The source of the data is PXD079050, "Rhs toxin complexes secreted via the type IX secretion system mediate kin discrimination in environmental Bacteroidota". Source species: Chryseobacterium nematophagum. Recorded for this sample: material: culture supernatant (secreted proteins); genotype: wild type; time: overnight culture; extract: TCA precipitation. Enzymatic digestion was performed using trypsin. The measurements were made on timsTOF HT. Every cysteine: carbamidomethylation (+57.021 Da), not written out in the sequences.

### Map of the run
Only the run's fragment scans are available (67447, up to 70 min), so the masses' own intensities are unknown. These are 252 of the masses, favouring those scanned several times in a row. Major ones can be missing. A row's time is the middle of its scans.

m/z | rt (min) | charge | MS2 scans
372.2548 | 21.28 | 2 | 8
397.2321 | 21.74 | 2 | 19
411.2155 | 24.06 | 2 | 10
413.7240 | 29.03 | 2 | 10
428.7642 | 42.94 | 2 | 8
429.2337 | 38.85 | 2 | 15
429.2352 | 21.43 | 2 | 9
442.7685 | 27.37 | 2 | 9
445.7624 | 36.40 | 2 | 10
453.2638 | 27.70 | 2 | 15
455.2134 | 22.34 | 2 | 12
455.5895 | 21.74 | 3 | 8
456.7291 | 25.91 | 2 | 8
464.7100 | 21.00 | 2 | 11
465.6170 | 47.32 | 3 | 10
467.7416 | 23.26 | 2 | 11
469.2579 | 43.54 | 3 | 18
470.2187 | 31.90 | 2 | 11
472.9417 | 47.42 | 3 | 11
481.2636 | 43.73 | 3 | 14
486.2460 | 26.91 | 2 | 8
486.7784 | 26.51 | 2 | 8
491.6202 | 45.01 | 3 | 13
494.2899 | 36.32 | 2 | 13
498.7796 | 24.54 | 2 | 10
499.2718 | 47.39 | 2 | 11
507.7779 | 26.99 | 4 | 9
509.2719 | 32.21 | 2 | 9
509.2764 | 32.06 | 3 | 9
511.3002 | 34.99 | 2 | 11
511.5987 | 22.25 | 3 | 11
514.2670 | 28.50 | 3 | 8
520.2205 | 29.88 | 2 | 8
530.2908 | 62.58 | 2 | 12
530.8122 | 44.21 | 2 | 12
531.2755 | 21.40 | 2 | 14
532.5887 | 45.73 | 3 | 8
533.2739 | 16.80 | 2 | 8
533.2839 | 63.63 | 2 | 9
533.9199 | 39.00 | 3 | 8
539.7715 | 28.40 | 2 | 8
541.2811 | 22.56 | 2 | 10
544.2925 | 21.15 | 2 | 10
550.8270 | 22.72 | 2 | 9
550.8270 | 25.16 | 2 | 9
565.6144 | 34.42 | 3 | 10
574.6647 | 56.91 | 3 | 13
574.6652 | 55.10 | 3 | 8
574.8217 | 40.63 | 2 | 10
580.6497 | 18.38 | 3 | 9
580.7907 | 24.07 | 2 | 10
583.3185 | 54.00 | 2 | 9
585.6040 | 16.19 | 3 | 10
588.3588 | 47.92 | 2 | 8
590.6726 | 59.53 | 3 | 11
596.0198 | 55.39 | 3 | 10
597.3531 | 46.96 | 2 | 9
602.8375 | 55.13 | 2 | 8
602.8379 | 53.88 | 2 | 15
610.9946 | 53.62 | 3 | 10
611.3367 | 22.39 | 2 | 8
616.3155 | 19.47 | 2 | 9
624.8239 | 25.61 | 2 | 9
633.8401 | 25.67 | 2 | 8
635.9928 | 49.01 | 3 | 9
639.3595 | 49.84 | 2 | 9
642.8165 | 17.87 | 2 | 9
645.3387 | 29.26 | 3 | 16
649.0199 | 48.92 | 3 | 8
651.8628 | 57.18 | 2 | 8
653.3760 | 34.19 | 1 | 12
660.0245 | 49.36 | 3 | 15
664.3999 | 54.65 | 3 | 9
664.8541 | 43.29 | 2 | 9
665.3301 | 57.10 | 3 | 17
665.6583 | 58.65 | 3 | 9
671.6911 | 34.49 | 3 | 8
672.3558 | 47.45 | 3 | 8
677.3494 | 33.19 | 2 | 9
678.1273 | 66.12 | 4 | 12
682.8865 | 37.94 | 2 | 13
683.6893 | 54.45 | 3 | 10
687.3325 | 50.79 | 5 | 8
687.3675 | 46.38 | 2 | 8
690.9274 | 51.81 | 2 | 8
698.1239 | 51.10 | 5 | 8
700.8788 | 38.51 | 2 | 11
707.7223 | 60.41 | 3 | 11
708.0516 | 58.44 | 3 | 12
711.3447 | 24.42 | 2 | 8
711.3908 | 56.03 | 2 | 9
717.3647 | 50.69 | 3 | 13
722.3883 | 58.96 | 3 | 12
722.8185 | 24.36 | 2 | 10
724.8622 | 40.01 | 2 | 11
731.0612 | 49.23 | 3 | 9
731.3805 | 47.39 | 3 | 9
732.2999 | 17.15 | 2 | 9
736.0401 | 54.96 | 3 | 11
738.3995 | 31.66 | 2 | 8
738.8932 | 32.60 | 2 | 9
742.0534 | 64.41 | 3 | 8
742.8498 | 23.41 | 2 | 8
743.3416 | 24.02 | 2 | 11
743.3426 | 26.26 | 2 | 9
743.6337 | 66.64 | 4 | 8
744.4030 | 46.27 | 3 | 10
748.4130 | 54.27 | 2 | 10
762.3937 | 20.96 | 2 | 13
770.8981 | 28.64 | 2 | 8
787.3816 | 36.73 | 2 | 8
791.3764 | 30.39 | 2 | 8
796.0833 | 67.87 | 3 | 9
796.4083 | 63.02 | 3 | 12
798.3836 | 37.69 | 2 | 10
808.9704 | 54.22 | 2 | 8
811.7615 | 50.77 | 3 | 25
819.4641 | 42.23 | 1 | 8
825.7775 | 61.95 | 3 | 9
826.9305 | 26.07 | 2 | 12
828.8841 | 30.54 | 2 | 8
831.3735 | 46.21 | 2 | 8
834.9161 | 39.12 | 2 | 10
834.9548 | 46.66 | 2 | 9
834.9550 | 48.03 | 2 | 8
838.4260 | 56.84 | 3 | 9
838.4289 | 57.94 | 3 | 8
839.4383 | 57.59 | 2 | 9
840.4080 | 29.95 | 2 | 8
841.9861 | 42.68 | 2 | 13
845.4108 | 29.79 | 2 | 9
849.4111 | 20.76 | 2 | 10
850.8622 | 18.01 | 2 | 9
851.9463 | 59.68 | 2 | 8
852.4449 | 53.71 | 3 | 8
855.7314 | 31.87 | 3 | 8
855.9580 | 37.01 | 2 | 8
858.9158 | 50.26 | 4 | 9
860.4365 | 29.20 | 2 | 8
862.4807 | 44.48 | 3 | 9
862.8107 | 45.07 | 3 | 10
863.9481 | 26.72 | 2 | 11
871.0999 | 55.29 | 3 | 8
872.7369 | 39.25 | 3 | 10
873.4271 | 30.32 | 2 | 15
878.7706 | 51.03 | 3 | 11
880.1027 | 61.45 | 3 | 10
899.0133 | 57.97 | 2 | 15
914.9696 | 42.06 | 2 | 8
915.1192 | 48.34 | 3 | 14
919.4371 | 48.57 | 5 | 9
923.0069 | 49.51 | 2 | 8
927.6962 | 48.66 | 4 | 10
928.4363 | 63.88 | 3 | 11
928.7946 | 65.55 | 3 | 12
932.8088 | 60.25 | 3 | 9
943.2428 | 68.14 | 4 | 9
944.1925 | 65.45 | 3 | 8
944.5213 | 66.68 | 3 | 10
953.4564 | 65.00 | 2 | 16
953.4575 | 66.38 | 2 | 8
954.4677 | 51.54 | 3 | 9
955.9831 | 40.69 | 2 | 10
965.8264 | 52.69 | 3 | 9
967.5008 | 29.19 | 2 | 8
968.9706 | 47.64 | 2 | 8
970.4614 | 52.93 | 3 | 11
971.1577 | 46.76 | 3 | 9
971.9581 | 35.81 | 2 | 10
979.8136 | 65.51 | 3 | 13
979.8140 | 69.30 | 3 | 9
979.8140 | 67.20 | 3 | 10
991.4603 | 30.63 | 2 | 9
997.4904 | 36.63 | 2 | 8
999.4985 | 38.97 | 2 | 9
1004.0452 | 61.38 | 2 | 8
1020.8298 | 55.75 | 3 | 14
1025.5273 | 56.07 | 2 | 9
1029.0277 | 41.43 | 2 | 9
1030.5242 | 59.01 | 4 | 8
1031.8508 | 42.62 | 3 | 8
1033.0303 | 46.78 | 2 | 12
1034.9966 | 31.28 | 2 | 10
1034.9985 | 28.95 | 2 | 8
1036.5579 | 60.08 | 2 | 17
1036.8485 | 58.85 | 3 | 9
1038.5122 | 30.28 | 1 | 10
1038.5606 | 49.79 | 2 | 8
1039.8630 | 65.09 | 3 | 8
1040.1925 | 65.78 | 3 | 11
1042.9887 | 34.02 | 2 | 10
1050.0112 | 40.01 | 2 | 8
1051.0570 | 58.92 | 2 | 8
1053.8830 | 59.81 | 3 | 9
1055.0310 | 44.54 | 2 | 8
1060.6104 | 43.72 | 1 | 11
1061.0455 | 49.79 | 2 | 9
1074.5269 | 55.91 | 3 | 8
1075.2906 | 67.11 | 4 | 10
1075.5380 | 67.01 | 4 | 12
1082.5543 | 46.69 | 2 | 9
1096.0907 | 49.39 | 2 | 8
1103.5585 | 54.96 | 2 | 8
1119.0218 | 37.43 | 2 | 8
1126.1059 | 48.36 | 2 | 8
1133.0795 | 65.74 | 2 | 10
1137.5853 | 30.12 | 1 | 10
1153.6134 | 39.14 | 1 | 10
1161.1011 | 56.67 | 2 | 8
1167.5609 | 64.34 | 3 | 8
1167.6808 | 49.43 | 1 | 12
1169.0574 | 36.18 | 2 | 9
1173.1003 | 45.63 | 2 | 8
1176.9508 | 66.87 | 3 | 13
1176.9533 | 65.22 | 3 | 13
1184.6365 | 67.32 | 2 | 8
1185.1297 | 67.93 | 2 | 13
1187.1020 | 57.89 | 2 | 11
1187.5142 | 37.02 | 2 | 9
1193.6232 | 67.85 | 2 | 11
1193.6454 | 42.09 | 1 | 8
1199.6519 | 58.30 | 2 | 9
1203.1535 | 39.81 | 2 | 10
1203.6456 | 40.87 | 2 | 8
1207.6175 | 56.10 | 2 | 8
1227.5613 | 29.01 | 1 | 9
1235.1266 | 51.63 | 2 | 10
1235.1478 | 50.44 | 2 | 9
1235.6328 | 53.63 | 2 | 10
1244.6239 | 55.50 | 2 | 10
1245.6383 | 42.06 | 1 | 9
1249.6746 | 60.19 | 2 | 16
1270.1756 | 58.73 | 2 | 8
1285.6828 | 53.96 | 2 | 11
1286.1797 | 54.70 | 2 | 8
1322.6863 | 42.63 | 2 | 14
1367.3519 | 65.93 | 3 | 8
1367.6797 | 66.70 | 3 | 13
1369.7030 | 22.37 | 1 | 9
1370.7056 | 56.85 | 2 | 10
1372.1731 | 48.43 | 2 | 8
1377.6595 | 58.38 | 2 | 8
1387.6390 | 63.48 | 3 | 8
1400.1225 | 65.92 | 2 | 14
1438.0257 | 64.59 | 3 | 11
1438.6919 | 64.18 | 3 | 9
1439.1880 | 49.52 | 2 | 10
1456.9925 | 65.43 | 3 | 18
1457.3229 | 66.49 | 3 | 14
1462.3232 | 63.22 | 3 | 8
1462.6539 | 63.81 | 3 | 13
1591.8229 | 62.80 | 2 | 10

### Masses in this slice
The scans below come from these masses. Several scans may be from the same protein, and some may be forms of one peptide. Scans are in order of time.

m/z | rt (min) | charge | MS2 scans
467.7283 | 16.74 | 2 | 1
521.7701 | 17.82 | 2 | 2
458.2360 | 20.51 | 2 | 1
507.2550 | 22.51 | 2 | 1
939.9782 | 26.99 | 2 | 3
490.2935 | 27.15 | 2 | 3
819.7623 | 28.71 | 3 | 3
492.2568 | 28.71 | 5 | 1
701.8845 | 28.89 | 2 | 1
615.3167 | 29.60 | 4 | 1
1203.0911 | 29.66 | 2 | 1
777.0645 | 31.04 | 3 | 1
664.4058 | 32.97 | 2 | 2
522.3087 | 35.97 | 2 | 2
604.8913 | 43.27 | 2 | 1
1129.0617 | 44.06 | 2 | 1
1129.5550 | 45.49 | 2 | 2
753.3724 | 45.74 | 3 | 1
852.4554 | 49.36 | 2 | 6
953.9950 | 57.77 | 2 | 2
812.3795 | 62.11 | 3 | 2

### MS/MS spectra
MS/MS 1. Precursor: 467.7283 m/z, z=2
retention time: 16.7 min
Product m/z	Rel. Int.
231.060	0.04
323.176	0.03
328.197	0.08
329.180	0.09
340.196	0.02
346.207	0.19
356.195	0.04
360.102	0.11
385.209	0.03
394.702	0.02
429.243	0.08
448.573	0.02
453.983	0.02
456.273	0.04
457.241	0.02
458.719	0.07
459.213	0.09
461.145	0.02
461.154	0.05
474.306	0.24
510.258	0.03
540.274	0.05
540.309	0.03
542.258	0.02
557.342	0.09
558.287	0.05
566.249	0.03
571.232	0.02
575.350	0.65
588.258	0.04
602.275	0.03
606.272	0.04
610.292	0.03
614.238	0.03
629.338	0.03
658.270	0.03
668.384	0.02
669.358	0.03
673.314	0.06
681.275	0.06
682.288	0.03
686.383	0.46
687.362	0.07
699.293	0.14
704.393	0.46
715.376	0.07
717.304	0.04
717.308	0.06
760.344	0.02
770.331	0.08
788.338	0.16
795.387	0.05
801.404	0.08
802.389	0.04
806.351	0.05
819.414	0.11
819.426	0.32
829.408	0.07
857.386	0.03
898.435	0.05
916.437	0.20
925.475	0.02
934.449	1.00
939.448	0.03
Candidate peptides:
1. DDETKQAK | 99%
Protein: DUF2147 domain-containing protein (D1631_06540, A0A3M7L9J9)
Matched peaks: 934.449 -> precursor; 575.350 -> y5; 686.383 -> y6-H2O; 704.393 -> y6; 819.426 -> y7; 474.306 -> y4; 346.207 -> y3; 788.338 -> b7; 699.293 -> b6-H2O; 360.102 -> b3; 459.213 -> precursor-NH3²⁺; 557.342 -> y5-H2O; 329.180 -> y3-NH3; 328.197 -> y3-H2O; 429.243 -> int TKQA; 801.404 -> y7-H2O; 770.331 -> b7-H2O; 687.362 -> y6-NH3; 458.719 -> precursor-H2O²⁺; 461.154 -> b4; 231.060 -> b2; 802.389 -> y7-NH3; 717.304 -> b6; 760.344 -> a7; 571.232 -> b5-H2O

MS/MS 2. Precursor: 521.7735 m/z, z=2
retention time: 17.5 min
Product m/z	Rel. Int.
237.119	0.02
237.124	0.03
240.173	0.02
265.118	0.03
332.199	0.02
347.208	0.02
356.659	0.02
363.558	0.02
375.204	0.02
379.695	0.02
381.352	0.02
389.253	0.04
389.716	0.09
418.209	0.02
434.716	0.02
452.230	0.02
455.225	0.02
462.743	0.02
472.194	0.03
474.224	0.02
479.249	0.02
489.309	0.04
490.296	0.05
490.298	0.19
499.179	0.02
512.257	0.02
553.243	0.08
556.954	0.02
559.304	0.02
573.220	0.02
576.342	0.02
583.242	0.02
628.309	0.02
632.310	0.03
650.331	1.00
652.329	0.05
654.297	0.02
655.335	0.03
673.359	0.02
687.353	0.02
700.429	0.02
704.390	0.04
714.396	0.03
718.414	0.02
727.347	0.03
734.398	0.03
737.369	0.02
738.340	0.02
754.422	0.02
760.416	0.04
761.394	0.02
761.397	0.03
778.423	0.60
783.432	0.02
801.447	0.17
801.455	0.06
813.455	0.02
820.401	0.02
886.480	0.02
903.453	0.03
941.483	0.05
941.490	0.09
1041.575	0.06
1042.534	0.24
Candidate peptides:
1. TYKCTITR | 99%
Protein: DUF2147 domain-containing protein (D1631_06540, A0A3M7L9J9)
Matched peaks: 650.331 -> y5; 778.423 -> y6; 1042.534 -> precursor; 490.298 -> y4; 941.490 -> y7; 389.716 -> y6²⁺; 553.243 -> b4; 389.253 -> y3; 760.416 -> y6-H2O; 237.124 -> a2; 632.310 -> y5-H2O; 761.397 -> y6-NH3; 265.118 -> b2; 654.297 -> b5; 434.716 -> b7²⁺; 462.743 -> y7-NH3²⁺; 375.204 -> b3-H2O

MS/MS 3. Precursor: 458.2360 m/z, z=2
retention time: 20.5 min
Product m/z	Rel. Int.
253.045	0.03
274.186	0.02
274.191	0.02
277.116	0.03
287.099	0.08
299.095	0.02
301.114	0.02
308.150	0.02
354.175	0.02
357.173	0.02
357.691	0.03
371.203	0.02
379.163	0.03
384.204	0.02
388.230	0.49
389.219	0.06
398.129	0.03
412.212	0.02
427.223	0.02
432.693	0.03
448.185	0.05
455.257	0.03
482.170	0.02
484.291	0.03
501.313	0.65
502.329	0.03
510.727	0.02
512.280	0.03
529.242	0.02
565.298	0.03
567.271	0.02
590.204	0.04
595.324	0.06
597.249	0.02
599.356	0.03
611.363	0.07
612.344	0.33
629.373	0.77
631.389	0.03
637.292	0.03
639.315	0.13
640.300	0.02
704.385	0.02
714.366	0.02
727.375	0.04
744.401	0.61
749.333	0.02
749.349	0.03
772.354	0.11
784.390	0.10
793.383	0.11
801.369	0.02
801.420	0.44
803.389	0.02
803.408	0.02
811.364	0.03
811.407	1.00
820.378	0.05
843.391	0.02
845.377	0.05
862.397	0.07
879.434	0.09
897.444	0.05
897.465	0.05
Candidate peptides:
1. NGDQLNVR | 99%
Protein: DUF2147 domain-containing protein (D1631_06540, A0A3M7L9J9)
Matched peaks: 629.373 -> y5; 501.313 -> y4; 744.401 -> y6; 388.230 -> y3; 801.420 -> y7; 612.344 -> y5-NH3; 784.390 -> y7-NH3; 287.099 -> b3; 727.375 -> y6-NH3; 398.129 -> b4-NH3; 484.291 -> y4-NH3; 371.203 -> y3-NH3; 301.114 -> int GDQ; 274.186 -> y2

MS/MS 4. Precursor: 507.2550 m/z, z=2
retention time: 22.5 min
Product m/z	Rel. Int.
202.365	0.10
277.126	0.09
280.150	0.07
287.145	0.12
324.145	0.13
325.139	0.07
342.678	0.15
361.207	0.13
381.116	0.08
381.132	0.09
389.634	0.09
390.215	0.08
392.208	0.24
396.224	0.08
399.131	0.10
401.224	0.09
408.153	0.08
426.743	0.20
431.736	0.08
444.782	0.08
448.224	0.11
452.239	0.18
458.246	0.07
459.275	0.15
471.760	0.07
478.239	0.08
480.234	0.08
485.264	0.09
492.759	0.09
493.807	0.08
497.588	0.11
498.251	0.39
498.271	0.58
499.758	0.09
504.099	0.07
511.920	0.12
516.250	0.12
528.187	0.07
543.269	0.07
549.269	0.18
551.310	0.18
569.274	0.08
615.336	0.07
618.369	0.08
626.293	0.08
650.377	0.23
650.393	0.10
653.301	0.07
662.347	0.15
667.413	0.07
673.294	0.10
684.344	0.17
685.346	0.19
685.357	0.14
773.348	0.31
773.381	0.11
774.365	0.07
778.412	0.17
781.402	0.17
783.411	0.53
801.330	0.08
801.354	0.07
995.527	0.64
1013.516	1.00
Candidate peptides:
1. TQ[+0.9840]VWHKVD | 98%
Protein: DUF2147 domain-containing protein (D1631_06540, A0A3M7L9J9)
Matched peaks: 498.271 -> y4; 783.411 -> y6; 498.251 -> precursor-H2O²⁺; 392.208 -> y6²⁺; 452.239 -> int WHK; 551.310 -> int VWHK; 781.402 -> b6; 684.344 -> y5; 342.678 -> y5²⁺; 361.207 -> y3; 516.250 -> b4; 448.224 -> y7-NH3²⁺; 431.736 -> b7-H2O²⁺; 653.301 -> b5

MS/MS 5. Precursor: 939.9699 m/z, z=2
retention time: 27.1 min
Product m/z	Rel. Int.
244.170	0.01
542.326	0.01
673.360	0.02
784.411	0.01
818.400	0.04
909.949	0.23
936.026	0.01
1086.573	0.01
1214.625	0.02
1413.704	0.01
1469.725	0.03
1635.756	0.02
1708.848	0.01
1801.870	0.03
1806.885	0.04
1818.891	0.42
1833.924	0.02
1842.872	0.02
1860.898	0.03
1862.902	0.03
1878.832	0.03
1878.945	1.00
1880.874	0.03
Candidate peptides:
1. GLKKDGDEFTGGTITDPK | 60%
Protein: DUF2147 domain-containing protein (D1631_06540, A0A3M7L9J9), if the peptide is right
Matched peaks: 1878.945 -> precursor; 818.400 -> b16²⁺; 1635.756 -> b16; 1708.848 -> y16; 244.170 -> y2; 542.326 -> b5

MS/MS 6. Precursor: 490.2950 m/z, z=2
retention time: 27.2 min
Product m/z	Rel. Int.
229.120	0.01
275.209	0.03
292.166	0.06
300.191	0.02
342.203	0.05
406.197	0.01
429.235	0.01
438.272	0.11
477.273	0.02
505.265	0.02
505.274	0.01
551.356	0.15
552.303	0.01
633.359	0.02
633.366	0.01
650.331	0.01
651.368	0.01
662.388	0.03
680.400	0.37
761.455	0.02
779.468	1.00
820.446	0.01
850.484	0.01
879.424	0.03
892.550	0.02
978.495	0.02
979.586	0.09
Candidate peptides:
1. SIVEIYKK | 99%
Protein: DUF2147 domain-containing protein (D1631_06540, A0A3M7L9J9)
Matched peaks: 779.468 -> y6; 680.400 -> y5; 551.356 -> y4; 438.272 -> y3; 979.586 -> precursor; 292.166 -> int YK; 342.203 -> int IVE; 662.388 -> y5-H2O; 275.209 -> y2; 761.455 -> y6-H2O; 892.550 -> y7; 300.191 -> b3; 505.265 -> int VEIY; 429.235 -> b4; 229.120 -> int VE; 406.197 -> int EIY

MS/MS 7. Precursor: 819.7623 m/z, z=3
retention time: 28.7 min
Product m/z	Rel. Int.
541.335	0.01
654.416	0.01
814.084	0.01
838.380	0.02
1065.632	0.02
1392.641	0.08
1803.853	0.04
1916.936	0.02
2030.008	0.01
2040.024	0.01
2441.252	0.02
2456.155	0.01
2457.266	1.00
Candidate peptides:
1. VSQLLIKPADPNCTVCKDDRK | 90%
Protein: DUF2147 domain-containing protein (D1631_06540, A0A3M7L9J9)
Matched peaks: 2457.266 -> precursor; 1392.641 -> y11; 1803.853 -> y15; 838.380 -> y14²⁺; 1916.936 -> y16; 1065.632 -> b10; 654.416 -> b6; 2040.024 -> b18; 541.335 -> b5; 2030.008 -> y17; 814.084 -> precursor-NH3³⁺

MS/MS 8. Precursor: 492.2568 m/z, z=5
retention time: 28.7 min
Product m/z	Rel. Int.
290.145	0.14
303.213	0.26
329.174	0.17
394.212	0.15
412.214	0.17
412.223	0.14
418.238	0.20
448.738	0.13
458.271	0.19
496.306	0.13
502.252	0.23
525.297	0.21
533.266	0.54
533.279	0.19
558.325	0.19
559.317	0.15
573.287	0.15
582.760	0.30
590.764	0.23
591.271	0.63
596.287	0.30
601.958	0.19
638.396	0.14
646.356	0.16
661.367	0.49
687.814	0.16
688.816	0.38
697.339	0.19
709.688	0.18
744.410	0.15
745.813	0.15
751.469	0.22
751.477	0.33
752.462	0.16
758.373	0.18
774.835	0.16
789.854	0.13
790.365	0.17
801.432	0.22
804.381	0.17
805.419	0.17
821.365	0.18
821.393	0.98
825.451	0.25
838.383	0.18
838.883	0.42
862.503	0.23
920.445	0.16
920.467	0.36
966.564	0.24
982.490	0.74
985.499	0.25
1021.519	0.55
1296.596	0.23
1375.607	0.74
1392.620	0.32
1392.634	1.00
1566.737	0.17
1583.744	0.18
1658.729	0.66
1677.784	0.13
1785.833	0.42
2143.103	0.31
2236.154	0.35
Candidate peptides:
1. VSQLLIKPADPNCTVCKDDRK | 99%
Protein: DUF2147 domain-containing protein (D1631_06540, A0A3M7L9J9)
Matched peaks: 1392.634 -> y11; 821.393 -> y6; 1375.607 -> y11-NH3; 1658.729 -> y14-NH3; 591.271 -> y9²⁺; 1021.519 -> y8; 533.266 -> y4; 661.367 -> y5; 1785.833 -> y15-H2O; 920.467 -> y7; 2143.103 -> y18; 582.760 -> y9-NH3²⁺; 303.213 -> y2; 502.252 -> y8-H2O²⁺; 418.238 -> y3; 601.958 -> y15³⁺; 838.383 -> y14²⁺; 804.381 -> y6-NH3; 687.814 -> y11-H2O²⁺; 745.813 -> y12-NH3²⁺; 789.854 -> y13²⁺

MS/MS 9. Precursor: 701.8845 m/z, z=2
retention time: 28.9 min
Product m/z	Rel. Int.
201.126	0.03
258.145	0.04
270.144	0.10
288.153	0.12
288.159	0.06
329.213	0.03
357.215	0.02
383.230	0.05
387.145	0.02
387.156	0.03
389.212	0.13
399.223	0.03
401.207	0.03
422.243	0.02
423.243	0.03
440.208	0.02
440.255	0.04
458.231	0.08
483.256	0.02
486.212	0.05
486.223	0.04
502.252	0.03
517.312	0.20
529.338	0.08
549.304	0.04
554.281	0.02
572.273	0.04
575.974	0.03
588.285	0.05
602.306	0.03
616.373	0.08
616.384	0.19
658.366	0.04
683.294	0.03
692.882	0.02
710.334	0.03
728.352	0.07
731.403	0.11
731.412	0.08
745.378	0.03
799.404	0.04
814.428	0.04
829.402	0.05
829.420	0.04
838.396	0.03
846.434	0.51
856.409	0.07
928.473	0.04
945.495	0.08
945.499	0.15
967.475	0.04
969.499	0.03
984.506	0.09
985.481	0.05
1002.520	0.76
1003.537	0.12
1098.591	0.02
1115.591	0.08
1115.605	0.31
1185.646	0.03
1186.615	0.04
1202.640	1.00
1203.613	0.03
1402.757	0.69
Candidate peptides: none found

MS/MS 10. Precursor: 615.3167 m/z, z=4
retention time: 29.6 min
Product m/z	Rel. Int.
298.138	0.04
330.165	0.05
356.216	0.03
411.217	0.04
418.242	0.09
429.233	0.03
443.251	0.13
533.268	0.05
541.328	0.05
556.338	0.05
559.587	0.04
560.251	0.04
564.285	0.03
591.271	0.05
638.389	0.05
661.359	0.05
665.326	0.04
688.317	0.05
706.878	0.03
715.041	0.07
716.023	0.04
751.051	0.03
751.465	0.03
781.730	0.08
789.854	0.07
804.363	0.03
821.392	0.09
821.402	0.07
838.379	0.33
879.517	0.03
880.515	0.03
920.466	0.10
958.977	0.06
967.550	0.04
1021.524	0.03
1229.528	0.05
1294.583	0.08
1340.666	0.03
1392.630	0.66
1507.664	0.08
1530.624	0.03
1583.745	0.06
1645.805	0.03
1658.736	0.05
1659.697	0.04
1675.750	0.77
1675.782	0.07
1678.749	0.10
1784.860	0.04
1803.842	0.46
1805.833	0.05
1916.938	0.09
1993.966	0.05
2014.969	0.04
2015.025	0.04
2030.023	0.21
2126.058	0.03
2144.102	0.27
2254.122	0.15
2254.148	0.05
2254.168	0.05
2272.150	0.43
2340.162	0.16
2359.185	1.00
Compared with scan 7, this peptide measures about 0.97 Da heavier. Shared peaks include scan 7's y11, y14²⁺, y15, y16 and y17.
Candidate peptides:
1. VSQ[+0.9840]LLIKPADPNCTVCKDDRK | 80%
2. VSQLLIKPADPNCTVCKDDRK as its M+1 isotope | 15%
Protein: DUF2147 domain-containing protein (D1631_06540, A0A3M7L9J9)
Matched peaks for the first candidate: 2359.185 -> y20; 1675.750 -> y14; 1392.630 -> y11; 1803.842 -> y15; 2272.150 -> y19; 838.379 -> y14²⁺; 2030.023 -> y17; 2254.122 -> y19-H2O; 443.251 -> int SQ[+0.9840]LL; 920.466 -> y7; 1916.938 -> y16; 821.392 -> y6; 418.242 -> y3; 1507.664 -> y12; 789.854 -> y13²⁺; 715.041 -> y18³⁺; 958.977 -> y16²⁺; 330.165 -> int SQ[+0.9840]L; 533.268 -> y4; 591.271 -> y9²⁺; 688.317 -> y11-NH3²⁺; 661.359 -> y5; 1658.736 -> y14-NH3; 411.217 -> b4-H2O; 298.138 -> b3-H2O; 804.363 -> y6-NH3; 429.233 -> b4; 1021.524 -> y8; 2126.058 -> y18-NH3; 356.216 -> int Q[+0.9840]LL

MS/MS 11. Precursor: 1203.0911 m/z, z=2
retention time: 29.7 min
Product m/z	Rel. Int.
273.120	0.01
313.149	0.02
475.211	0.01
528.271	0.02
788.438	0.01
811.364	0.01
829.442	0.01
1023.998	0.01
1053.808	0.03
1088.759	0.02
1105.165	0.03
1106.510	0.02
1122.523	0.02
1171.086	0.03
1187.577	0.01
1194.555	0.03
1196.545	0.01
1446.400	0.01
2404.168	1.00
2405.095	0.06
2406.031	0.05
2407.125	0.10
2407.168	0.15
Candidate peptides: no confident match

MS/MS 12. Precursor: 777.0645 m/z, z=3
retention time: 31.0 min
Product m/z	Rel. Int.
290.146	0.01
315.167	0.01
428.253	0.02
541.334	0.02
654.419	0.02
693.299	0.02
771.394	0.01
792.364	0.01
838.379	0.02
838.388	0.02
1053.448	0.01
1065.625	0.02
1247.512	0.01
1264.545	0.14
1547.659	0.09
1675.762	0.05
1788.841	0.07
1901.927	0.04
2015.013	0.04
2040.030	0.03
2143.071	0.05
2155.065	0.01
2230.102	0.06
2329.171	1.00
Relative to scan 7, this peptide measures about 128.09 Da lighter. The peaks in common include scan 7's b5, b6, b10 and b18. Moved by the same mass: that scan's y11 to 1264.545 (y10 here), y15 to 1675.762 (y14 here), y16 to 1788.841 (y15 here), y17 to 1901.927 (y16 here).
Candidate peptides:
1. VSQLLIKPADPNCTVCKDDR | 99%
Protein: DUF2147 domain-containing protein (D1631_06540, A0A3M7L9J9)
Matched peaks: 2329.171 -> precursor; 1264.545 -> y10; 1547.659 -> y13; 1788.841 -> y15; 2230.102 -> y19; 1675.762 -> y14; 2143.071 -> y18; 2015.013 -> y17; 1901.927 -> y16; 2040.030 -> b18; 838.379 -> y14²⁺; 541.334 -> b5; 654.419 -> b6; 1065.625 -> b10; 693.299 -> y5; 428.253 -> b4; 2155.065 -> b19; 1247.512 -> y10-NH3; 290.146 -> y2; 1053.448 -> y8; 771.394 -> precursor-NH3³⁺; 315.167 -> b3; 792.364 -> y6

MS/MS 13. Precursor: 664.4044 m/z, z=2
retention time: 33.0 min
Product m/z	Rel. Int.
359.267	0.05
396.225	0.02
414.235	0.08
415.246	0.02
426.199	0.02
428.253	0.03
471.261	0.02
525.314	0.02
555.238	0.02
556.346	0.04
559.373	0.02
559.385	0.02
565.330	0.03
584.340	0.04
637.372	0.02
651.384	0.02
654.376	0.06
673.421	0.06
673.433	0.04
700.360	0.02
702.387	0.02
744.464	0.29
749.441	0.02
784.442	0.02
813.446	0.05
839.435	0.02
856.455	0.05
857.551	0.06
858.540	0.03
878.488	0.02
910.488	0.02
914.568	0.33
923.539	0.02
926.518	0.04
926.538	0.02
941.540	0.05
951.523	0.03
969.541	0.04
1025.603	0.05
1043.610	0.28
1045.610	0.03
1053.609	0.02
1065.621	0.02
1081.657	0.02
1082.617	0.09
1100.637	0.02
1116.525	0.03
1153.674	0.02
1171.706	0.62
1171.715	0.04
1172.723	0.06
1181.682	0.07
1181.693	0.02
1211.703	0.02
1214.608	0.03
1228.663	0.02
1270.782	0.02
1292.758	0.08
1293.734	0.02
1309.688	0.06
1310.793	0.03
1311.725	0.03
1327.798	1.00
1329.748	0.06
Candidate peptides:
1. GVKEGIANSILVK | 99%
Protein: Enolase (eno, A0A3M7TCH9)
Matched peaks: 1327.798 -> precursor; 1171.706 -> y11; 914.568 -> y9; 744.464 -> y7; 1043.610 -> y10; 1082.617 -> b11; 414.235 -> b4; 673.421 -> y6; 857.551 -> y8; 1025.603 -> y10-H2O; 359.267 -> y3; 856.455 -> b9; 941.540 -> a10; 584.340 -> b6; 969.541 -> b10; 556.346 -> a6; 951.523 -> b10-H2O; 428.253 -> int KEGI; 1270.782 -> y12; 839.435 -> b9-NH3; 637.372 -> b7-H2O; 471.261 -> b5; 559.385 -> y5; 1181.693 -> b12; 396.225 -> b4-H2O

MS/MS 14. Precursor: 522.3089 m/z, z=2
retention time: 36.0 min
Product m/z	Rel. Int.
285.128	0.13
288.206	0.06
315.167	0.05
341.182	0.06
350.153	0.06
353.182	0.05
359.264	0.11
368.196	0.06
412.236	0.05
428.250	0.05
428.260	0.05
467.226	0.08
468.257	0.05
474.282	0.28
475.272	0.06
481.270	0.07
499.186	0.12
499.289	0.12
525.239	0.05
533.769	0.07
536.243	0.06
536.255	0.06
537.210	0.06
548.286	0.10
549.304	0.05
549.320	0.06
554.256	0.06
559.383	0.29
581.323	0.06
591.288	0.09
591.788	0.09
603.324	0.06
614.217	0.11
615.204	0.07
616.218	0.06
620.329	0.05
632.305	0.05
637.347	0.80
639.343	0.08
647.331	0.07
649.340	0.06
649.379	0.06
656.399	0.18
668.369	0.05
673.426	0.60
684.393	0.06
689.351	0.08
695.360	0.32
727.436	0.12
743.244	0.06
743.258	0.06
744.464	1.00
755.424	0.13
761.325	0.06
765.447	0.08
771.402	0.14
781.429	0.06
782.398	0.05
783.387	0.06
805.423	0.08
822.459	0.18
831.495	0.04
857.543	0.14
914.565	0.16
Compared with scan 13, this peptide measures about 284.19 Da lighter. The peaks in common include that scan's y3, y5, y6, y7, y8 and y9.
Candidate peptides:
1. EGIANSILVK | 99%
Protein: Enolase (eno, A0A3M7TCH9)
Matched peaks: 744.464 -> y7; 673.426 -> y6; 559.383 -> y5; 656.399 -> y6-NH3; 914.565 -> y9; 857.543 -> y8; 727.436 -> y7-NH3; 359.264 -> y3; 467.226 -> b5-H2O; 554.256 -> b6-H2O; 353.182 -> b4-H2O; 315.167 -> int NSI; 428.250 -> int NSIL

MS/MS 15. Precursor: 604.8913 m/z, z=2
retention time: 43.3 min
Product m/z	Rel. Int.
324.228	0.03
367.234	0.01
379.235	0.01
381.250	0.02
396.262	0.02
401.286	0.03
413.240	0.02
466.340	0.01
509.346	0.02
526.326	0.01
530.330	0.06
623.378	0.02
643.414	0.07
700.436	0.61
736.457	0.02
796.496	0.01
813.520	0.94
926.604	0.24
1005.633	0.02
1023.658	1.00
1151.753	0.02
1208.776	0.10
Candidate peptides:
1. GKPILGLEIIR | 99%
Protein: DUF2147 domain-containing protein (D1631_06540, A0A3M7L9J9)
Matched peaks: 1023.658 -> y9; 813.520 -> y7; 700.436 -> y6; 926.604 -> y8; 1208.776 -> precursor; 643.414 -> y5; 530.330 -> y4; 324.228 -> int PIL; 401.286 -> y3; 509.346 -> b5; 381.250 -> int PILG; 623.378 -> int PILGLE; 413.240 -> int LGLE; 396.262 -> b4; 1151.753 -> y10; 796.496 -> y7-NH3; 379.235 -> b4-NH3

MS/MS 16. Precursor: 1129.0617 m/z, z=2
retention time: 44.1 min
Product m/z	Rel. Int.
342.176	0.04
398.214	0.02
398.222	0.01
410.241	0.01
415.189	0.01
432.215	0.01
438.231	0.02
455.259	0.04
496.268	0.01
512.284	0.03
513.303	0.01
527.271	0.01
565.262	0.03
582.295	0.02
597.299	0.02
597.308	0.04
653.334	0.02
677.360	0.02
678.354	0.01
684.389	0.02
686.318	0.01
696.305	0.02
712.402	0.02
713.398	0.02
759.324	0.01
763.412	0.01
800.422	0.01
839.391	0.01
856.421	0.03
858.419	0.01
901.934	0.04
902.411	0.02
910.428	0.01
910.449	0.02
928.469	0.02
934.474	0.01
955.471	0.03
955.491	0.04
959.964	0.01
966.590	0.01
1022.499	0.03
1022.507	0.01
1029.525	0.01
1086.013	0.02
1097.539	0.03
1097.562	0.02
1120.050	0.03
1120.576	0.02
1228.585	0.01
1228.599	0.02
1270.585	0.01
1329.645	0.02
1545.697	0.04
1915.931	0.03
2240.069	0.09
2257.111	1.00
Candidate peptides:
1. VNQIGSLSETMAAVQMAQHNK | 99%
Protein: Enolase (eno, A0A3M7TCH9)
Matched peaks: 2257.111 -> precursor; 597.308 -> y5; 455.259 -> b4; 1545.697 -> y14; 342.176 -> b3; 901.934 -> y17²⁺; 955.471 -> y8; 856.421 -> y7; 1915.931 -> y18; 1120.050 -> precursor-H2O²⁺; 1022.499 -> y19²⁺; 512.284 -> b5; 1228.599 -> y11; 928.469 -> b9; 398.214 -> y3; 712.402 -> b7; 1097.562 -> y10; 582.295 -> b6-NH3; 438.231 -> b4-NH3; 910.449 -> b9-H2O; 1329.645 -> y12; 839.391 -> y7-NH3; 1029.525 -> b10

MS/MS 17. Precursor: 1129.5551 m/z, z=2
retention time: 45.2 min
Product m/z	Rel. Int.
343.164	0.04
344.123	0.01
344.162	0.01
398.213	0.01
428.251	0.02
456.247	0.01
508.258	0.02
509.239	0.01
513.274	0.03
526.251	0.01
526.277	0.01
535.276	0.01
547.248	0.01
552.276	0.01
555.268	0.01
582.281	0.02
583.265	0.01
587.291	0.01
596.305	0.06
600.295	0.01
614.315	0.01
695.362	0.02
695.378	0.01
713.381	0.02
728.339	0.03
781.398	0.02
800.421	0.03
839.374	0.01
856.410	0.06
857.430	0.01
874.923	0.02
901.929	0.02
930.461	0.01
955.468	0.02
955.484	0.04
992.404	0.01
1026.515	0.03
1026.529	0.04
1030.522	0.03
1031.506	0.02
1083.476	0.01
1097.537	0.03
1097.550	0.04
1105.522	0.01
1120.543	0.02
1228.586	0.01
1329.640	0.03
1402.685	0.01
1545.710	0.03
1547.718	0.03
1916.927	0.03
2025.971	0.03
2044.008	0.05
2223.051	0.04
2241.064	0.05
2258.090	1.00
Relative to scan 16, the neutral mass is about 0.99 Da heavier. Recurring here: that scan's y3, y7, y8, y10, y11, y12, y14 and y17²⁺. Shifted by that mass: that scan's b3 to 343.164, b4 to 456.247, b5 to 513.274, b7 to 713.381, b10 to 1030.522.
Candidate peptides:
1. VN[+0.9840]QIGSLSETMAAVQMAQHNK | 75%
2. VNQ[+0.9840]IGSLSETMAAVQMAQHNK | 20%
Protein: Enolase (eno, A0A3M7TCH9)
Matched peaks for the first candidate: 2258.090 -> precursor; 856.410 -> y7; 2044.008 -> y19; 1097.550 -> y10; 343.164 -> b3; 955.484 -> y8; 1026.515 -> y9; 728.339 -> y6; 1030.522 -> b10; 800.421 -> b8; 1545.710 -> y14; 513.274 -> b5; 1329.640 -> y12; 2025.971 -> y19-H2O; 582.281 -> b6-H2O; 1120.543 -> precursor-H2O²⁺; 901.929 -> y17²⁺; 428.251 -> a4; 713.381 -> b7; 398.213 -> y3; 1228.586 -> y11; 456.247 -> b4; 526.277 -> y4; 600.295 -> b6; 839.374 -> y7-NH3; 509.239 -> y4-NH3; 583.265 -> b6-NH3; 695.378 -> b7-H2O; 1402.685 -> b14

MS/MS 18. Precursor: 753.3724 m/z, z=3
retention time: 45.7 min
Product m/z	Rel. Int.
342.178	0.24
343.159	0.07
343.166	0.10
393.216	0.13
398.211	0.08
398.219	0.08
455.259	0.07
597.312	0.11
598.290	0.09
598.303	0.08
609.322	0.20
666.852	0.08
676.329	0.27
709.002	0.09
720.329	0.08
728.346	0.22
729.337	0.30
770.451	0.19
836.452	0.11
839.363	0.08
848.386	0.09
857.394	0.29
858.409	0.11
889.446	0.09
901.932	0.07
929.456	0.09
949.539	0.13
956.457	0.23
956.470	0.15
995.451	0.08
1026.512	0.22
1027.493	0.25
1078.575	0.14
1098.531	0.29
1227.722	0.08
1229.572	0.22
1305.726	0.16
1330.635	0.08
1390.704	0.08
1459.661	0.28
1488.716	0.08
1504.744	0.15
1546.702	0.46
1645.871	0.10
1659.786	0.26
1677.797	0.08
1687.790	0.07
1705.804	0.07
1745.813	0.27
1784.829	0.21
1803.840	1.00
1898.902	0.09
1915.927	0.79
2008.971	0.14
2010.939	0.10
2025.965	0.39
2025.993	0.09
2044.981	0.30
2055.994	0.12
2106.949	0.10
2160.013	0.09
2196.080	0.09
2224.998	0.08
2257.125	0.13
Relative to scan 16, this peptide measures about 0.99 Da heavier. The peaks in common include scan 16's b3, b4, y3 and y5. Moved by the same mass: that scan's y7 to 857.394, y8 to 956.457, y10 to 1098.531, y11 to 1229.572, y12 to 1330.635.
Candidate peptides:
1. VNQIGSLSETMAAVQ[+0.9840]MAQHNK | 55%
2. VNQIGSLSETMAAVQMAQ[+0.9840]HNK | 35%
Protein: Enolase (eno, A0A3M7TCH9)
Matched peaks for the first candidate: 1803.840 -> y17; 1546.702 -> y14; 2044.981 -> y19; 1098.531 -> y10; 857.394 -> y7; 1459.661 -> y13; 1659.786 -> y15; 1027.493 -> y9; 342.178 -> b3; 956.457 -> y8; 728.346 -> y6; 1229.572 -> y11; 597.312 -> y5; 1898.902 -> y18-H2O; 1330.635 -> y12; 398.219 -> y3; 455.259 -> b4

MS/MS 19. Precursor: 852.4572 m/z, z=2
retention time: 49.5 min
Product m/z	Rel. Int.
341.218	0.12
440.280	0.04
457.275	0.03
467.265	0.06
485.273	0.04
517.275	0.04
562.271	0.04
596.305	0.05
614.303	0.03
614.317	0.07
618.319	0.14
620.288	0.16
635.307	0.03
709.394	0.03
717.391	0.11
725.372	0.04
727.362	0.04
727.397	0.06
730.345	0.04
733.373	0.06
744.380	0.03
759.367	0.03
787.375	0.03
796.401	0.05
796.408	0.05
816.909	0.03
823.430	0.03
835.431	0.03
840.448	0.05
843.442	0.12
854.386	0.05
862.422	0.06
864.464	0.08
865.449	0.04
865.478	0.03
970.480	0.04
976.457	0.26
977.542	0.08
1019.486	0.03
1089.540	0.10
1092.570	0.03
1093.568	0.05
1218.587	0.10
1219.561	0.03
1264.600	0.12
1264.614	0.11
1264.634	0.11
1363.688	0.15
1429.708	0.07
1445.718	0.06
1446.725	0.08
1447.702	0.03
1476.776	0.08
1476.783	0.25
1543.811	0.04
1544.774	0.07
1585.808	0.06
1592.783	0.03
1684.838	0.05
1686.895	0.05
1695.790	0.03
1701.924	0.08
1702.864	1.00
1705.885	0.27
Candidate peptides:
1. VQLVGDDLFVTNVER | 99%
Protein: Enolase (eno, A0A3M7TCH9)
Matched peaks: 1363.688 -> y12; 618.319 -> y5; 843.442 -> precursor-H2O²⁺; 341.218 -> b3; 1264.614 -> y11; 717.391 -> y6; 977.542 -> y8; 864.464 -> y7; 1476.776 -> y13; 840.448 -> b8; 517.275 -> y4; 970.480 -> b9-NH3; 727.362 -> b7; 823.430 -> b8-NH3; 1092.570 -> y9
Further peaks fit a co-eluting peptide: ASVGGLEINEIGGMMPK (2+), giving 485.273 -> b6; 614.317 -> b7; 620.288 -> y6; 727.397 -> b8; 733.373 -> y7; 862.422 -> y8; 976.457 -> y9; 1089.540 -> y10; 1218.587 -> y11; 1445.718 -> y14; 1544.774 -> y15

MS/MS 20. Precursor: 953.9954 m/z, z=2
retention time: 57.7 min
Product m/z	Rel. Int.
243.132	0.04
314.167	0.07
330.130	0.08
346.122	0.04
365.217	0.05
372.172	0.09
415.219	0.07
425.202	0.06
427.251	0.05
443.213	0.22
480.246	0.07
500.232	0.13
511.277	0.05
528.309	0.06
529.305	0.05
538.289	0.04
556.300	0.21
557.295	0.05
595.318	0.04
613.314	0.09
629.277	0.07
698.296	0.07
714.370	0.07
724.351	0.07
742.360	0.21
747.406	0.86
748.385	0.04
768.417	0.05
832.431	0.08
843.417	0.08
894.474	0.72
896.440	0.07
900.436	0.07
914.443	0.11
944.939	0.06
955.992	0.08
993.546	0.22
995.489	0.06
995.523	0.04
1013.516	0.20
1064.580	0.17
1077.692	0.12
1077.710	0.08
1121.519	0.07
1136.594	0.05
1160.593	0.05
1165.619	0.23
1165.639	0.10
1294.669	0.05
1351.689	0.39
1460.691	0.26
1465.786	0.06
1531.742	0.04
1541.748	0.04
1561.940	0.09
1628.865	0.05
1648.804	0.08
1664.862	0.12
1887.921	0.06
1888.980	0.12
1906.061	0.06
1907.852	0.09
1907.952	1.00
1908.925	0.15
Candidate peptides:
1. IEEALGETAVFPGLDAFK | 99%
Protein: Enolase (eno, A0A3M7TCH9)
Matched peaks: 747.406 -> y7; 894.474 -> y8; 1351.689 -> y13; 1165.619 -> y11; 993.546 -> y9; 443.213 -> b4; 742.360 -> b7; 556.300 -> b5; 1013.516 -> b10; 1064.580 -> y10; 1664.862 -> y16; 914.443 -> b9; 613.314 -> b6; 372.172 -> b3; 843.417 -> b8; 330.130 -> int EEA; 896.440 -> b9-H2O; 714.370 -> a7; 724.351 -> b7-H2O; 415.219 -> a4; 480.246 -> y4; 995.489 -> b10-H2O; 425.202 -> b4-H2O; 1294.669 -> y12; 768.417 -> y15²⁺; 365.217 -> y3; 1160.593 -> b11; 595.318 -> b6-H2O; 243.132 -> b2; 538.289 -> b5-H2O

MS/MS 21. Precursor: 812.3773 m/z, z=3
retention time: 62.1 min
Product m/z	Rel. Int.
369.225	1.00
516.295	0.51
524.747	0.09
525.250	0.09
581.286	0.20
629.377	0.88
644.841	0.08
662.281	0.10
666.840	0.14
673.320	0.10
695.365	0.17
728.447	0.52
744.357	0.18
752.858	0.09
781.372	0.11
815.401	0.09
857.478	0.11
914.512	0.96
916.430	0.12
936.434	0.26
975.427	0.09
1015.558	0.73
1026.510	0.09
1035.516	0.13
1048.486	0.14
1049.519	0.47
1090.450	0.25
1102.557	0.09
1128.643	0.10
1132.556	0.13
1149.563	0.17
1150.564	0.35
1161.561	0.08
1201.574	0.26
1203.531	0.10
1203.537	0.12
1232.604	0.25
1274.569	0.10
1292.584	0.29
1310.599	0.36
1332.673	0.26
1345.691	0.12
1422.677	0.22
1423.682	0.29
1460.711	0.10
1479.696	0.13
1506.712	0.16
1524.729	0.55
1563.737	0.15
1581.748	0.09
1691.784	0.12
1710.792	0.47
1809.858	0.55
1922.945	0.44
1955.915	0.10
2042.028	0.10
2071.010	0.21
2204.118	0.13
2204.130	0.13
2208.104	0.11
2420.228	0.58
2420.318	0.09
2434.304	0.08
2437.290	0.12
Candidate peptides:
1. AGYKPGDDIMIALDCAASEFYK | 90%
Protein: Enolase (eno, A0A3M7TCH9)
Matched peaks: 1090.450 -> y9; 1232.604 -> b12; 581.286 -> b11²⁺; 744.357 -> y6; 1048.486 -> b10; 1345.691 -> b13; 916.430 -> b18-H2O²⁺; 1691.784 -> b16; 1203.537 -> y10; 1460.711 -> b14; 1274.569 -> y11; 673.320 -> y5; 525.250 -> b10²⁺ 13C; 524.747 -> b10²⁺; 975.427 -> y8; 815.401 -> y7; 1161.561 -> b11

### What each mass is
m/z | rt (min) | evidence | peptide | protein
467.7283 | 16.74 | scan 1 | DDETKQAK | DUF2147 domain-containing protein (A0A3M7L9J9)
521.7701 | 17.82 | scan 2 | TYKCTITR | DUF2147 domain-containing protein (A0A3M7L9J9)
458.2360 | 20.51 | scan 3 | NGDQLNVR | DUF2147 domain-containing protein (A0A3M7L9J9)
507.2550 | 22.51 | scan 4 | TQ[+0.9840]VWHKVD | DUF2147 domain-containing protein (A0A3M7L9J9)
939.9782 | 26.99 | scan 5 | GLKKDGDEFTGGTITDPK (uncertain) | DUF2147 domain-containing protein (A0A3M7L9J9), if the peptide is right
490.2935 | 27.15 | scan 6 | SIVEIYKK | DUF2147 domain-containing protein (A0A3M7L9J9)
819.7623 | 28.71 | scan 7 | VSQLLIKPADPNCTVCKDDRK | DUF2147 domain-containing protein (A0A3M7L9J9)
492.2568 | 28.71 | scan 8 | VSQLLIKPADPNCTVCKDDRK | DUF2147 domain-containing protein (A0A3M7L9J9)
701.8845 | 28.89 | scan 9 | unassigned | -
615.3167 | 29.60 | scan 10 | VSQ[+0.9840]LLIKPADPNCTVCKDDRK (uncertain) | DUF2147 domain-containing protein (A0A3M7L9J9)
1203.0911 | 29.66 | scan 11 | unassigned | -
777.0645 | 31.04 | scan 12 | VSQLLIKPADPNCTVCKDDR | DUF2147 domain-containing protein (A0A3M7L9J9)
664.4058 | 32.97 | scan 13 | GVKEGIANSILVK | eno
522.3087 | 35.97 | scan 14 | EGIANSILVK | eno
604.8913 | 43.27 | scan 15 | GKPILGLEIIR | DUF2147 domain-containing protein (A0A3M7L9J9)
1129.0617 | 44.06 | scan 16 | VNQIGSLSETMAAVQMAQHNK | eno
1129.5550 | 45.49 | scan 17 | VN[+0.9840]QIGSLSETMAAVQMAQHNK (site uncertain) | eno
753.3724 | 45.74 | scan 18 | VNQIGSLSETMAAVQ[+0.9840]MAQHNK (site uncertain) | eno
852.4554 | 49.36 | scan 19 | VQLVGDDLFVTNVER | eno
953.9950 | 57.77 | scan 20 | IEEALGETAVFPGLDAFK | eno
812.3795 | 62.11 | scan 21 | AGYKPGDDIMIALDCAASEFYK | eno

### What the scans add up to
- Scans 1, 2, 3, 4, 6, 7, 8, 10, 12 and 15: 8 peptides of DUF2147 domain-containing protein (D1631_06540, A0A3M7L9J9). These scans cover residues 29-44, 53-84, 106-121 and 132-139 of its 139 residues. Scan 5 may belong here too.
- Scans 13, 14, 16, 17, 18, 19, 20 and 21: 6 peptides of Enolase (eno, A0A3M7TCH9). These scans cover residues 228-249, 310-324, 328-361 and 410-427 of its 430 residues.